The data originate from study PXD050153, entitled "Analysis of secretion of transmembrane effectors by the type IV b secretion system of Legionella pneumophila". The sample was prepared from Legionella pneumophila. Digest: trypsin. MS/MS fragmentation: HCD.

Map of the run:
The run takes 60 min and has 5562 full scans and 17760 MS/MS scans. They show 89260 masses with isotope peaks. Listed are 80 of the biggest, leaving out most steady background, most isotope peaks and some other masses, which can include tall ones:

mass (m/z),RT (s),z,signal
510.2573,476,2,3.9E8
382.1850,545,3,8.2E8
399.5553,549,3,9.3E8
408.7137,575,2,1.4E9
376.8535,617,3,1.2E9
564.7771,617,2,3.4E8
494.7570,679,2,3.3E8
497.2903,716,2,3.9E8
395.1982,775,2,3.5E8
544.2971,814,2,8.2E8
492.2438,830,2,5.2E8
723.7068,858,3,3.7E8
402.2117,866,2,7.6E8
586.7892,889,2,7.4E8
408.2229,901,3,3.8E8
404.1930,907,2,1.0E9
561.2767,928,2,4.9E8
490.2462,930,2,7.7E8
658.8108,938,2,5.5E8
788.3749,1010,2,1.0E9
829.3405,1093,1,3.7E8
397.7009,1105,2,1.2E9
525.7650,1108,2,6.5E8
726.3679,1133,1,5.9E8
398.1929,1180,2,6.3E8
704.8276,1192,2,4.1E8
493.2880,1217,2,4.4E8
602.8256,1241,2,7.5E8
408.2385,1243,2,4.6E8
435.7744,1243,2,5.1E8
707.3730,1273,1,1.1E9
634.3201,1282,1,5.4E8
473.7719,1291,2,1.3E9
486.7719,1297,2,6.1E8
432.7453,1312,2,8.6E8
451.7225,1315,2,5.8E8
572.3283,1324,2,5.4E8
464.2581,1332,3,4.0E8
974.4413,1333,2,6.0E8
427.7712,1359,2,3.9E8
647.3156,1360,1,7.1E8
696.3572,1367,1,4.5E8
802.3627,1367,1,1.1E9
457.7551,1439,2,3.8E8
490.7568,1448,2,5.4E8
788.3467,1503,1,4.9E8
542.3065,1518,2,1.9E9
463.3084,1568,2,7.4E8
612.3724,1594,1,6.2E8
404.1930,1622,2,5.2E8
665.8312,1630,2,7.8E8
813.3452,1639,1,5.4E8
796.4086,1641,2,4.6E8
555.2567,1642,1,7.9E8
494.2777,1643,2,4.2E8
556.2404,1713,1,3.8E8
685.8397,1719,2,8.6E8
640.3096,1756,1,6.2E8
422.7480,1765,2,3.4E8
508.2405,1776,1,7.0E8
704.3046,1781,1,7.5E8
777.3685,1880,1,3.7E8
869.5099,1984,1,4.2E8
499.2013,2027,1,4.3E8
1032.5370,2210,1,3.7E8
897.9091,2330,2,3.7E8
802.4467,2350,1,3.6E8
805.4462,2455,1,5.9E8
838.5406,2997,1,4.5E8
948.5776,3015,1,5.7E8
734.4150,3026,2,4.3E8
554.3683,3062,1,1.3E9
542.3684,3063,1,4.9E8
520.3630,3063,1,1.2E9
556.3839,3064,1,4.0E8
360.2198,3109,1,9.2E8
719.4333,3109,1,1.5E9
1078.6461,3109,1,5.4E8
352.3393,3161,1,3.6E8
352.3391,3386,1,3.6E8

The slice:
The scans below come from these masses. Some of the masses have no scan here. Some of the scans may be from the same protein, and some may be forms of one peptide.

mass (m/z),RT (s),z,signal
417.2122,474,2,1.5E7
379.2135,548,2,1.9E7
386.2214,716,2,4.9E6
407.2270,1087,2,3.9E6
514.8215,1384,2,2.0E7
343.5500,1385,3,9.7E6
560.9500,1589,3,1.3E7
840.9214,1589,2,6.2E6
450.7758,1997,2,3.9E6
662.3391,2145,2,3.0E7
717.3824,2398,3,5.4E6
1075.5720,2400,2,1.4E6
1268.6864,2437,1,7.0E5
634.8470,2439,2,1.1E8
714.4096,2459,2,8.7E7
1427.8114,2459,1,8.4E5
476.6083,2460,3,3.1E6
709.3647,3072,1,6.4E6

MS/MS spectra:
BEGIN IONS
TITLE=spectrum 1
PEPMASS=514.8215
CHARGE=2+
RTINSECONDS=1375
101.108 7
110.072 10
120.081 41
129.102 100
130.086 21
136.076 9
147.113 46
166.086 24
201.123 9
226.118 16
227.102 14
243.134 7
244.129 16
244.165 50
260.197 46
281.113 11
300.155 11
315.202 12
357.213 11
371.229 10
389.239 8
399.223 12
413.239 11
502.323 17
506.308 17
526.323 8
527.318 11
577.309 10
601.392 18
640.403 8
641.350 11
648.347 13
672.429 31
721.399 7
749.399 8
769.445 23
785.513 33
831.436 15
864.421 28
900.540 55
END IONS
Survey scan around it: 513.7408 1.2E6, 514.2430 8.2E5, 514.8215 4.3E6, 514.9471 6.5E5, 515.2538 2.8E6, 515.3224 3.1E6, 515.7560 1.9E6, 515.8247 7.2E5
Likeliest peptide: KDIAVLEIK
Conf.: 99%
Other possibilities: none in contention
Source protein: Trypsin-like peptidase domain-containing protein (JBK99_10065, A0A2S8CCL6)
Marked peaks: 101.108 -> a1, 129.102 -> y1-H2O, 130.086 -> y1-NH3, 147.113 -> y1, 226.118 -> b2-H2O, 227.102 -> b2-NH3, 243.134 -> int(LE), 244.129 -> b2, 260.197 -> y2, 300.155 -> int(DIA), 357.213 -> b3, 371.229 -> y3-H2O, 389.239 -> y3, 399.223 -> int(DIAV), 413.239 -> int(AVLE), 502.323 -> y4, 506.308 -> parent-NH3++, 527.318 -> b5, 601.392 -> y5, 640.403 -> b6, 672.429 -> y6, 769.445 -> b7, 785.513 -> y7, 900.540 -> y8

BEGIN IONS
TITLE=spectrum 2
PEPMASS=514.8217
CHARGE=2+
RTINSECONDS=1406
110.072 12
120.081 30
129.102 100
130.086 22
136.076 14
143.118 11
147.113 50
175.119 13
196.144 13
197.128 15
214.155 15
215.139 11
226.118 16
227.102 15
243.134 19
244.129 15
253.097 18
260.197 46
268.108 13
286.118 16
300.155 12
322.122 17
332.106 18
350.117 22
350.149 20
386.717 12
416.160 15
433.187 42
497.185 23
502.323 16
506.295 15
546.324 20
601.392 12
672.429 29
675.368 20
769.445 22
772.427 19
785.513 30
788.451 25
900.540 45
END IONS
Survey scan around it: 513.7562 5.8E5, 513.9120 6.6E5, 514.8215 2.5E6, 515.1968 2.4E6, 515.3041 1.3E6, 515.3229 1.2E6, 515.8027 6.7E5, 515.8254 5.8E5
Same precursor as scan 1. Recurring here: that scan's b7, y1, y2, y4, y5, y6, y7 and y8.
Likeliest peptide: KDIAVLEIK
Conf.: 99%
Other possibilities: none in contention
Source protein: Trypsin-like peptidase domain-containing protein (JBK99_10065, A0A2S8CCL6)
Marked peaks: 129.102 -> y1-H2O, 130.086 -> y1-NH3, 147.113 -> y1, 226.118 -> b2-H2O, 227.102 -> b2-NH3, 244.129 -> b2, 260.197 -> y2, 300.155 -> int(DIA), 502.323 -> y4, 601.392 -> y5, 672.429 -> y6, 769.445 -> b7, 785.513 -> y7, 900.540 -> y8

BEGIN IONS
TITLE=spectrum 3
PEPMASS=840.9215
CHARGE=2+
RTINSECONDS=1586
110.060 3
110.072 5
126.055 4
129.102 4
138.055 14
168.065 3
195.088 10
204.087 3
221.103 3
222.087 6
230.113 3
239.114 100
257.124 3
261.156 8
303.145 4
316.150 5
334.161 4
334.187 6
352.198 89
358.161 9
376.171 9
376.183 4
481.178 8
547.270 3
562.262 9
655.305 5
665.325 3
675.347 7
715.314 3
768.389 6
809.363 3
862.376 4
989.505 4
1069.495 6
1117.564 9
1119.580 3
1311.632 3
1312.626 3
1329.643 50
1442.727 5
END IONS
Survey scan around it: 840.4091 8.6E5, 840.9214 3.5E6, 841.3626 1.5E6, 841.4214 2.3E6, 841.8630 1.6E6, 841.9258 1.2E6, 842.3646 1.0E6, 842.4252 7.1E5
Likeliest peptide: THIPDGAGSGIIWDNK
Conf.: 99%
Other possibilities: none in contention
Source protein: Trypsin-like peptidase domain-containing protein (JBK99_10065, A0A2S8CCL6)
Marked peaks: 110.072 -> imm(H), 129.102 -> y1-H2O, 221.103 -> b2-H2O, 239.114 -> b2, 261.156 -> y2, 334.187 -> b3-H2O, 352.198 -> b3, 376.183 -> y3, 562.262 -> y4, 665.325 -> y13++, 675.347 -> y5, 989.505 -> y9, 1117.564 -> y11, 1119.580 -> b12, 1311.632 -> y13-H2O, 1312.626 -> y13-NH3, 1329.643 -> y13, 1442.727 -> y14

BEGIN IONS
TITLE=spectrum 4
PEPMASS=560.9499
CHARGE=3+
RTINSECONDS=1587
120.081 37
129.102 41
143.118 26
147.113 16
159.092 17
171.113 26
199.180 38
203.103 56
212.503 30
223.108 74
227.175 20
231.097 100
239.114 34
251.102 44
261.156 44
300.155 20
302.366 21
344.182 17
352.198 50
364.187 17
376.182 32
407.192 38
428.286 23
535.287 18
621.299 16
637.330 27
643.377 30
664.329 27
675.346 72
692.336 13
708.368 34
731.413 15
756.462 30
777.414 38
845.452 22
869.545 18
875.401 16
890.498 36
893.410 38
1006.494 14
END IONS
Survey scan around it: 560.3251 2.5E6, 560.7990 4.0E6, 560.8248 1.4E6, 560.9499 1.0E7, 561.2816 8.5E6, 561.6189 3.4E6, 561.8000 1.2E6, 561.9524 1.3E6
Same neutral mass as scan 3, at another charge and at about the same time. Recurring here: scan 3's b2, b3, y2, y3 and y5.
Likeliest peptide: THIPDGAGSGIIWDNK
Conf.: 99%
Other possibilities: none in contention
Source protein: Trypsin-like peptidase domain-containing protein (JBK99_10065, A0A2S8CCL6)
Marked peaks: 129.102 -> y1-H2O, 147.113 -> y1, 159.092 -> imm(W), 239.114 -> b2, 261.156 -> y2, 352.198 -> b3, 376.182 -> y3, 621.299 -> b6, 675.346 -> y5, 692.336 -> b7, 845.452 -> y7, 875.401 -> b10-H2O, 893.410 -> b10, 1006.494 -> b11

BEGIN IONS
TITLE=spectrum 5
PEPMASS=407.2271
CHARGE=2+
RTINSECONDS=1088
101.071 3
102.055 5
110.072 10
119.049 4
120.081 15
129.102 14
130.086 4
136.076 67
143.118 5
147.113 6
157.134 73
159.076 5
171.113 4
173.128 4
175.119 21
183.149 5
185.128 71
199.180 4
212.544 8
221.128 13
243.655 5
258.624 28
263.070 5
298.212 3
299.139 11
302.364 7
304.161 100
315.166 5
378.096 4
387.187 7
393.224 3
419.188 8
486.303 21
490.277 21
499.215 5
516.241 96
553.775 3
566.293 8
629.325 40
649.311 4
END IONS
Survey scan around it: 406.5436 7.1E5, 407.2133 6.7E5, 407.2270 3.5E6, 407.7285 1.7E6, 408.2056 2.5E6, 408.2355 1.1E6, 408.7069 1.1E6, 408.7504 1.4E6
Likeliest peptide: ALLPDER
Conf.: 98%
Other possibilities: none in contention
Source protein: Trypsin-like peptidase domain-containing protein (JBK99_10065, A0A2S8CCL6)
Marked peaks: 102.055 -> imm(E), 157.134 -> a2, 175.119 -> y1, 185.128 -> b2, 258.624 -> y4++, 298.212 -> b3, 304.161 -> y2, 315.166 -> y5++, 419.188 -> y3, 499.215 -> y4-NH3, 516.241 -> y4, 629.325 -> y5

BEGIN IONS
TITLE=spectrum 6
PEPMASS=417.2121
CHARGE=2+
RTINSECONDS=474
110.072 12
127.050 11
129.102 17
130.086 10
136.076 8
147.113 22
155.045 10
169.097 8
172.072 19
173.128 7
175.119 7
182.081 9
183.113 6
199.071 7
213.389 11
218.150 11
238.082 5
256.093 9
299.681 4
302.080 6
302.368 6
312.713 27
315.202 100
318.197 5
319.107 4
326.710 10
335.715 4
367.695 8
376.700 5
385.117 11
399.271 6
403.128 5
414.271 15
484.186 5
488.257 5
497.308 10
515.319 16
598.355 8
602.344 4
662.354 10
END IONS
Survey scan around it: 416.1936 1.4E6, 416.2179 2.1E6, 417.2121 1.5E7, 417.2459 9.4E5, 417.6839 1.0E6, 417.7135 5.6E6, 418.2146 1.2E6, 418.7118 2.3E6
Likeliest peptide: GNM(+15.99)TVPAK
Conf.: 99%
Other possibilities: none in contention
Source protein: Trypsin-like peptidase domain-containing protein (JBK99_10065, A0A2S8CCL6)
Marked peaks: 129.102 -> y1-H2O, 130.086 -> y1-NH3, 147.113 -> y1, 155.045 -> b2-NH3, 169.097 -> int(PA), 172.072 -> b2, 218.150 -> y2, 302.080 -> b3-NH3, 315.202 -> y3, 319.107 -> b3, 403.128 -> b4-NH3, 414.271 -> y4, 497.308 -> y5-H2O, 515.319 -> y5, 598.355 -> y6-CH4SO, 662.354 -> y6

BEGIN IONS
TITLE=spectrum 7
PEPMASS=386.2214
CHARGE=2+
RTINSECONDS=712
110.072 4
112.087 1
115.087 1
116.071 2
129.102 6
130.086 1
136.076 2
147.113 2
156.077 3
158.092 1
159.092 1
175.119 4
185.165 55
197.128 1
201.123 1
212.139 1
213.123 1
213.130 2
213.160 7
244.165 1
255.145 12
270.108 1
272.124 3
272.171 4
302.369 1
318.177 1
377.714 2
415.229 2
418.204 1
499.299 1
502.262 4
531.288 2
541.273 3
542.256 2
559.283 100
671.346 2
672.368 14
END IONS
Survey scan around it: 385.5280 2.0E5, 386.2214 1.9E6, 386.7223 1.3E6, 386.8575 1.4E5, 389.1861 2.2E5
Likeliest peptide: VIGSE(+14.02)PR
Conf.: 90%
Other possibilities: none in contention
Source protein: Trypsin-like peptidase domain-containing protein (JBK99_10065, A0A2S8CCL6)
Marked peaks: 112.087 -> imm(R-NH3), 158.092 -> y1-NH3, 175.119 -> y1, 185.165 -> a2, 213.160 -> b2, 255.145 -> y2-NH3, 272.171 -> y2, 415.229 -> y3, 502.262 -> y4, 541.273 -> y5-H2O, 542.256 -> y5-NH3, 559.283 -> y5, 672.368 -> y6

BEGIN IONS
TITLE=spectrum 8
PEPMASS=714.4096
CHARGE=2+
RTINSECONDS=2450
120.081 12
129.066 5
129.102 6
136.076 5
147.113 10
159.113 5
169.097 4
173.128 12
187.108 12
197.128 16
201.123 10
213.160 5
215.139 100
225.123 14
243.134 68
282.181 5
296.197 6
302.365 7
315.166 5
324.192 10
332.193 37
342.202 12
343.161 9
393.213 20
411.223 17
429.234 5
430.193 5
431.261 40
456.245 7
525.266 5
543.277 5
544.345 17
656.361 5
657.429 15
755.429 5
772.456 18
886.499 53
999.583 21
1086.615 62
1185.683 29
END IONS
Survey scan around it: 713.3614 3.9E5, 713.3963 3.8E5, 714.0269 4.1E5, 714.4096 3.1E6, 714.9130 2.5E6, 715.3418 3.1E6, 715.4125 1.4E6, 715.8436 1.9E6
Likeliest peptide: EIVSLNDLIVGQK
Conf.: 99%
Other possibilities: none in contention
Source protein: Trypsin-like peptidase domain-containing protein (JBK99_10065, A0A2S8CCL6)
Marked peaks: 129.102 -> y1-H2O, 147.113 -> y1, 159.113 -> int(VS-CO), 169.097 -> int(VS-H2O), 173.128 -> int(SL-CO), 187.108 -> int(VS), 201.123 -> int(SL), 213.160 -> int(IV), 215.139 -> a2, 225.123 -> b2-H2O, 243.134 -> b2, 315.166 -> y3-NH3, 324.192 -> b3-H2O, 332.193 -> y3, 342.202 -> b3, 343.161 -> int(LND), 411.223 -> b4-H2O, 429.234 -> b4, 430.193 -> int(SLND), 431.261 -> y4, 456.245 -> int(LNDL), 544.345 -> y5, 656.361 -> b6, 657.429 -> y6, 755.429 -> y7-NH3, 772.456 -> y7, 886.499 -> y8, 999.583 -> y9, 1086.615 -> y10, 1185.683 -> y11

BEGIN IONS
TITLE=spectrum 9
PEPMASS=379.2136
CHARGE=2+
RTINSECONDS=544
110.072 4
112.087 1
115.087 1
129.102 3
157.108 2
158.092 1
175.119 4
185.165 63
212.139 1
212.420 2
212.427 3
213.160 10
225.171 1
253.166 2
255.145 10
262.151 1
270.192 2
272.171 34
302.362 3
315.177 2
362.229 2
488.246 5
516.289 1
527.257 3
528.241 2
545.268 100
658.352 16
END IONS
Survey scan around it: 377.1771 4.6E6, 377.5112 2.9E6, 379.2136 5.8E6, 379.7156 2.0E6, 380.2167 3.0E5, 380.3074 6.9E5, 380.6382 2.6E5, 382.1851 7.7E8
Against scan 7, this peptide measures about 14.02 Da lighter. The peaks in common include scan 7's b2, y1 and y2. Shifted by that mass: scan 7's y4 to 488.246, y5 to 545.268, y6 to 658.352.
Likeliest peptide: VIGSEPR
Conf.: 99%
Other possibilities: none in contention
Source protein: Trypsin-like peptidase domain-containing protein (JBK99_10065, A0A2S8CCL6)
Marked peaks: 112.087 -> imm(R-NH3), 157.108 -> y1-H2O, 158.092 -> y1-NH3, 175.119 -> y1, 185.165 -> a2, 213.160 -> b2, 255.145 -> y2-NH3, 272.171 -> y2, 488.246 -> y4, 527.257 -> y5-H2O, 528.241 -> y5-NH3, 545.268 -> y5, 658.352 -> y6

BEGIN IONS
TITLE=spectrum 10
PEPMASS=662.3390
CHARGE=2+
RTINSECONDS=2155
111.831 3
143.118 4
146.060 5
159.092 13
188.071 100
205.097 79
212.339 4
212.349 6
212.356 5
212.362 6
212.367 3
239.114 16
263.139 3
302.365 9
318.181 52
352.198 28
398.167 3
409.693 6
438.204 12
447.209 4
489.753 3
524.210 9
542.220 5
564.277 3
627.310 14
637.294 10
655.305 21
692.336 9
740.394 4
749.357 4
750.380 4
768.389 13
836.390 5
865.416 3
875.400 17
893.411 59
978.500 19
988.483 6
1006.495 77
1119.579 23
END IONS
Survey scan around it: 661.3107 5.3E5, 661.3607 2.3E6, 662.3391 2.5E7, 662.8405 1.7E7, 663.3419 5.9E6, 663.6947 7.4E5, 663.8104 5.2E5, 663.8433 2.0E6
Relative to scan 4, this peptide measures about 357.16 Da lighter. Shared peaks include scan 4's b2, b3, b7, b10 and b11. Shifted by that mass: that scan's y5 to 318.181 (y2 here).
Likeliest peptide: THIPDGAGSGIIW
Conf.: 99%
Other possibilities: none in contention
Source protein: Trypsin-like peptidase domain-containing protein (JBK99_10065, A0A2S8CCL6)
Marked peaks: 159.092 -> imm(W), 205.097 -> y1, 239.114 -> b2, 318.181 -> y2, 352.198 -> b3, 398.167 -> int(PDGAG), 409.693 -> b9-H2O++, 438.204 -> b10-H2O++, 447.209 -> b10++, 564.277 -> b5, 692.336 -> b7, 749.357 -> b8, 836.390 -> b9, 865.416 -> a10, 875.400 -> b10-H2O, 893.411 -> b10, 978.500 -> a11, 988.483 -> b11-H2O, 1006.495 -> b11, 1119.579 -> b12

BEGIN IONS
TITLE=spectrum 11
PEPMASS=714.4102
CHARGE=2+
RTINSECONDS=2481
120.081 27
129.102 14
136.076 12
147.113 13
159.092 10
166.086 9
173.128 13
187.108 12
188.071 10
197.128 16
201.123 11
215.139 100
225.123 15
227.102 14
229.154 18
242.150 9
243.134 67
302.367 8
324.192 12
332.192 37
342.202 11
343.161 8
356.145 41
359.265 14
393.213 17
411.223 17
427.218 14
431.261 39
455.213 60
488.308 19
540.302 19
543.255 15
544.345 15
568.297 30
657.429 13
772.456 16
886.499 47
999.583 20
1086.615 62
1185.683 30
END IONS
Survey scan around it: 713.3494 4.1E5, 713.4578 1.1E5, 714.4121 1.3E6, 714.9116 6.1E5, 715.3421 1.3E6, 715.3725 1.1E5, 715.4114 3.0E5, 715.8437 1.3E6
Same precursor as scan 8. Shared peaks include scan 8's y4, y5, y6, y7, y8, y9, y10 and y11.
Likeliest peptide: EIVSLNDLIVGQK
Conf.: 99%
Other possibilities: none in contention
Source protein: Trypsin-like peptidase domain-containing protein (JBK99_10065, A0A2S8CCL6)
Marked peaks: 129.102 -> y1-H2O, 147.113 -> y1, 173.128 -> int(SL-CO), 187.108 -> int(VS), 201.123 -> int(SL), 215.139 -> a2, 225.123 -> b2-H2O, 243.134 -> b2, 324.192 -> b3-H2O, 332.192 -> y3, 342.202 -> b3, 343.161 -> int(LND), 411.223 -> b4-H2O, 431.261 -> y4, 544.345 -> y5, 657.429 -> y6, 772.456 -> y7, 886.499 -> y8, 999.583 -> y9, 1086.615 -> y10, 1185.683 -> y11

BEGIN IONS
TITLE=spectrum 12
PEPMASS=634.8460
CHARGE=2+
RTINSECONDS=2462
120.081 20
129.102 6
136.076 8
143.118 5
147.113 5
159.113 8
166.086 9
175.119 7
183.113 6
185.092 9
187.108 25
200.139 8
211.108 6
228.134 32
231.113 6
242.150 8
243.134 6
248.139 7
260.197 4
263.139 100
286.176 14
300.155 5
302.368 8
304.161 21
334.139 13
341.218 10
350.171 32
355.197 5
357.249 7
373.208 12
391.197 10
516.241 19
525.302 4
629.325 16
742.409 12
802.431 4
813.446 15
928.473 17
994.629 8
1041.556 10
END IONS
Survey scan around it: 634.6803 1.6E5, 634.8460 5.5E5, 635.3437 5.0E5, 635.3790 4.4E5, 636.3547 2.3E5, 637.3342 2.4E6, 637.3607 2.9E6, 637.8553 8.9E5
Relative to scan 5, the neutral mass is about 455.24 Da heavier. Shared peaks include scan 5's y1, y2, y4 and y5.
Likeliest peptide: LNLDALLPDER
Conf.: 99%
Other possibilities: none in contention
Source protein: Trypsin-like peptidase domain-containing protein (JBK99_10065, A0A2S8CCL6)
Marked peaks: 175.119 -> y1, 200.139 -> a2, 211.108 -> b2-NH3, 228.134 -> b2, 300.155 -> int(LDA), 304.161 -> y2, 341.218 -> b3, 516.241 -> y4, 629.325 -> y5, 742.409 -> y6, 813.446 -> y7, 928.473 -> y8, 1041.556 -> y9

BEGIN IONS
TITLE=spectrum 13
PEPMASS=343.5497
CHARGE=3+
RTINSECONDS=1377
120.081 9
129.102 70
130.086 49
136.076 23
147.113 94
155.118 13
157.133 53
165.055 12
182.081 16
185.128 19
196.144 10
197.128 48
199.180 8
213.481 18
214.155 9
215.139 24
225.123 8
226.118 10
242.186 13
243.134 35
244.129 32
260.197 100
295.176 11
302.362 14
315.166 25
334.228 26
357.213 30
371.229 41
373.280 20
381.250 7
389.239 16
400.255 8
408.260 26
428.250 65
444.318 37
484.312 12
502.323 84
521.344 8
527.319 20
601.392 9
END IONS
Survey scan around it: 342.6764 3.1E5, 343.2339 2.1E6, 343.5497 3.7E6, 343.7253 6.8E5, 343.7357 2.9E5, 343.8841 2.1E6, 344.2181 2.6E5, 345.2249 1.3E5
The same neutral mass as scan 1, at another charge and at about the same time. The peaks in common include scan 1's b2, b3, b5, y1, y2, y3, y4 and y5.
Likeliest peptide: KDIAVLEIK
Conf.: 99%
Other possibilities: none in contention
Source protein: Trypsin-like peptidase domain-containing protein (JBK99_10065, A0A2S8CCL6)
Marked peaks: 129.102 -> y1-H2O, 130.086 -> y1-NH3, 147.113 -> y1, 157.133 -> int(IA-CO), 185.128 -> int(IA), 215.139 -> int(LE-CO), 225.123 -> int(LE-H2O), 226.118 -> b2-H2O, 242.186 -> y2-H2O, 243.134 -> int(LE), 244.129 -> b2, 260.197 -> y2, 357.213 -> b3, 371.229 -> y3-H2O, 389.239 -> y3, 400.255 -> a4, 428.250 -> b4, 484.312 -> y4-H2O, 502.323 -> y4, 527.319 -> b5, 601.392 -> y5

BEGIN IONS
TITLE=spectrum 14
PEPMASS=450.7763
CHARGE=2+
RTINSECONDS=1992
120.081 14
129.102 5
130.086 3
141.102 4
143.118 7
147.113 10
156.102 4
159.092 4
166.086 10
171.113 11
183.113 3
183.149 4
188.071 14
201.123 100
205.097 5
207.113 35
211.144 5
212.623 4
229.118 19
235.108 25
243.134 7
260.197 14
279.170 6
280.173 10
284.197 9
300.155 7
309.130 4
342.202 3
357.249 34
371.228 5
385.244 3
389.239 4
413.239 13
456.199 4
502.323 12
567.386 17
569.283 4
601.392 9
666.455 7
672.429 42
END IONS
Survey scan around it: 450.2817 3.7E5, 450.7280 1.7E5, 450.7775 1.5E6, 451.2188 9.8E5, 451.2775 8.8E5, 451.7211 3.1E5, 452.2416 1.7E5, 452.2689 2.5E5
Against scan 13, the neutral mass is about 128.09 Da lighter. Shared peaks include scan 13's y1, y2, y3, y4 and y5. Shifted by that mass: that scan's b3 to 229.118 (b2 here), b4 to 300.155 (b3 here).
Likeliest peptide: DIAVLEIK
Conf.: 95%
Other possibilities: none in contention
Source protein: Trypsin-like peptidase domain-containing protein (JBK99_10065, A0A2S8CCL6)
Marked peaks: 129.102 -> y1-H2O, 130.086 -> y1-NH3, 143.118 -> int(AV-CO), 147.113 -> y1, 171.113 -> int(AV), 201.123 -> a2, 229.118 -> b2, 243.134 -> int(LE), 260.197 -> y2, 284.197 -> int(IAV), 300.155 -> b3, 342.202 -> int(VLE), 371.228 -> y3-H2O, 389.239 -> y3, 413.239 -> int(AVLE), 502.323 -> y4, 601.392 -> y5, 672.429 -> y6

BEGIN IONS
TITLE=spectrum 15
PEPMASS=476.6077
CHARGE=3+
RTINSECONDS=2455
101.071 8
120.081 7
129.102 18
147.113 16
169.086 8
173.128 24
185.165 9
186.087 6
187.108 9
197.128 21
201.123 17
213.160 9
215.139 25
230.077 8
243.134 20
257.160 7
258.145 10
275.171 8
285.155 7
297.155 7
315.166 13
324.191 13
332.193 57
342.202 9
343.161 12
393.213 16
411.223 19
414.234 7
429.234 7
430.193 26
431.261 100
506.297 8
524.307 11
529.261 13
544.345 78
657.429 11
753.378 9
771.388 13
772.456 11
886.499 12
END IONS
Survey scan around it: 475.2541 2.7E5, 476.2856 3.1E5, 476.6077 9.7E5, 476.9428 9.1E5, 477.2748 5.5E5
Same neutral mass as scan 8, at another charge and at about the same time. Recurring here: that scan's b4, y1, y3, y4, y5, y6, y7 and y8.
Likeliest peptide: EIVSLNDLIVGQK
Conf.: 99%
Other possibilities: none in contention
Source protein: Trypsin-like peptidase domain-containing protein (JBK99_10065, A0A2S8CCL6)
Marked peaks: 101.071 -> imm(Q), 129.102 -> y1-H2O, 147.113 -> y1, 173.128 -> int(SL-CO), 185.165 -> int(IV-CO), 186.087 -> int(GQ), 187.108 -> int(VS), 201.123 -> int(SL), 213.160 -> int(IV), 215.139 -> a2, 230.077 -> int(ND), 243.134 -> b2, 257.160 -> y2-H2O, 258.145 -> y2-NH3, 275.171 -> y2, 285.155 -> int(VGQ), 315.166 -> y3-NH3, 324.191 -> b3-H2O, 332.193 -> y3, 342.202 -> b3, 343.161 -> int(LND), 411.223 -> b4-H2O, 414.234 -> y4-NH3, 429.234 -> b4, 430.193 -> int(SLND), 431.261 -> y4, 524.307 -> b5-H2O, 544.345 -> y5, 657.429 -> y6, 753.378 -> b7-H2O, 771.388 -> b7, 772.456 -> y7, 886.499 -> y8

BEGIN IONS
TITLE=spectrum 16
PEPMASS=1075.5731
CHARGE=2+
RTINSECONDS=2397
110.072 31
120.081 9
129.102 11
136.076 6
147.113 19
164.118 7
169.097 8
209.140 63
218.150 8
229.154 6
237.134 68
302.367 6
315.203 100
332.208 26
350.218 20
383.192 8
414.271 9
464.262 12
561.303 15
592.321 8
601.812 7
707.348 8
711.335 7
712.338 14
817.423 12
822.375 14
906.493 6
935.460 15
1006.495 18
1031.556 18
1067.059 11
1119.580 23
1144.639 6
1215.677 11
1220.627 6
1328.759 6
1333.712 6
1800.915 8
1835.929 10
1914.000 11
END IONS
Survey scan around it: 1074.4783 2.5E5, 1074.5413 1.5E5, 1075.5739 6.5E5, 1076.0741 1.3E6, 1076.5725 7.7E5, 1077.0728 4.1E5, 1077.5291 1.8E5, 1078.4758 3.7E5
Compared with scan 6, the neutral mass is about 1316.72 Da heavier. Shared peaks include scan 6's y1, y2, y3 and y4.
Likeliest peptide: HVINGADDIAITLGNMTVPAK
Conf.: 99%
Other possibilities: none in contention
Source protein: Trypsin-like peptidase domain-containing protein (JBK99_10065, A0A2S8CCL6)
Marked peaks: 110.072 -> imm(H), 129.102 -> y1-H2O, 147.113 -> y1, 169.097 -> int(PA), 209.140 -> a2, 218.150 -> y2, 237.134 -> b2, 315.203 -> y3, 332.208 -> b3-H2O, 350.218 -> b3, 414.271 -> y4, 464.262 -> b4, 592.321 -> b6, 601.812 -> b12-H2O++, 707.348 -> b7, 817.423 -> y8, 822.375 -> b8, 935.460 -> b9, 1006.495 -> b10, 1031.556 -> y10, 1067.059 -> parent-NH3++, 1119.580 -> b11, 1144.639 -> y11, 1215.677 -> y12, 1220.627 -> b12, 1328.759 -> y13, 1333.712 -> b13, 1800.915 -> y18, 1835.929 -> b18, 1914.000 -> y19

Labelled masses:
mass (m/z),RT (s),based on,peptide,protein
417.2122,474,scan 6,GNM(+15.99)TVPAK,Trypsin-like peptidase domain-containing protein (A0A2S8CCL6)
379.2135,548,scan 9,VIGSEPR,Trypsin-like peptidase domain-containing protein (A0A2S8CCL6)
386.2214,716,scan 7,VIGSE(+14.02)PR,Trypsin-like peptidase domain-containing protein (A0A2S8CCL6)
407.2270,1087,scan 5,ALLPDER,Trypsin-like peptidase domain-containing protein (A0A2S8CCL6)
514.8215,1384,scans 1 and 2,KDIAVLEIK,Trypsin-like peptidase domain-containing protein (A0A2S8CCL6)
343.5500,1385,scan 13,KDIAVLEIK,Trypsin-like peptidase domain-containing protein (A0A2S8CCL6)
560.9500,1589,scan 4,THIPDGAGSGIIWDNK,Trypsin-like peptidase domain-containing protein (A0A2S8CCL6)
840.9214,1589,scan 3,THIPDGAGSGIIWDNK,Trypsin-like peptidase domain-containing protein (A0A2S8CCL6)
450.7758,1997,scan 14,DIAVLEIK,Trypsin-like peptidase domain-containing protein (A0A2S8CCL6)
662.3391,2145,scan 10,THIPDGAGSGIIW,Trypsin-like peptidase domain-containing protein (A0A2S8CCL6)
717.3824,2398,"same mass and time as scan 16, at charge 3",HVINGADDIAITLGNMTVPAK,Trypsin-like peptidase domain-containing protein (A0A2S8CCL6)
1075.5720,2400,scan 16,HVINGADDIAITLGNMTVPAK,Trypsin-like peptidase domain-containing protein (A0A2S8CCL6)
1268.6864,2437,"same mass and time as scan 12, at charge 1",LNLDALLPDER,Trypsin-like peptidase domain-containing protein (A0A2S8CCL6)
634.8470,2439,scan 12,LNLDALLPDER,Trypsin-like peptidase domain-containing protein (A0A2S8CCL6)
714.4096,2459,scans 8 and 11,EIVSLNDLIVGQK,Trypsin-like peptidase domain-containing protein (A0A2S8CCL6)
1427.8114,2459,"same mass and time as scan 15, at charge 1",EIVSLNDLIVGQK,Trypsin-like peptidase domain-containing protein (A0A2S8CCL6)
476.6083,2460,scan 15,EIVSLNDLIVGQK,Trypsin-like peptidase domain-containing protein (A0A2S8CCL6)
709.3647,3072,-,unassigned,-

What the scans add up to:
- Scans 1, 2, 3, 4, 5, 6, 7, 8, 9, 10, 11, 12, 13, 14, 15 and 16: 10 peptides of Trypsin-like peptidase domain-containing protein (JBK99_10065, A0A2S8CCL6). These scans cover residues 28-38, 71-86, 94-130 and 145-157 of its 363 residues.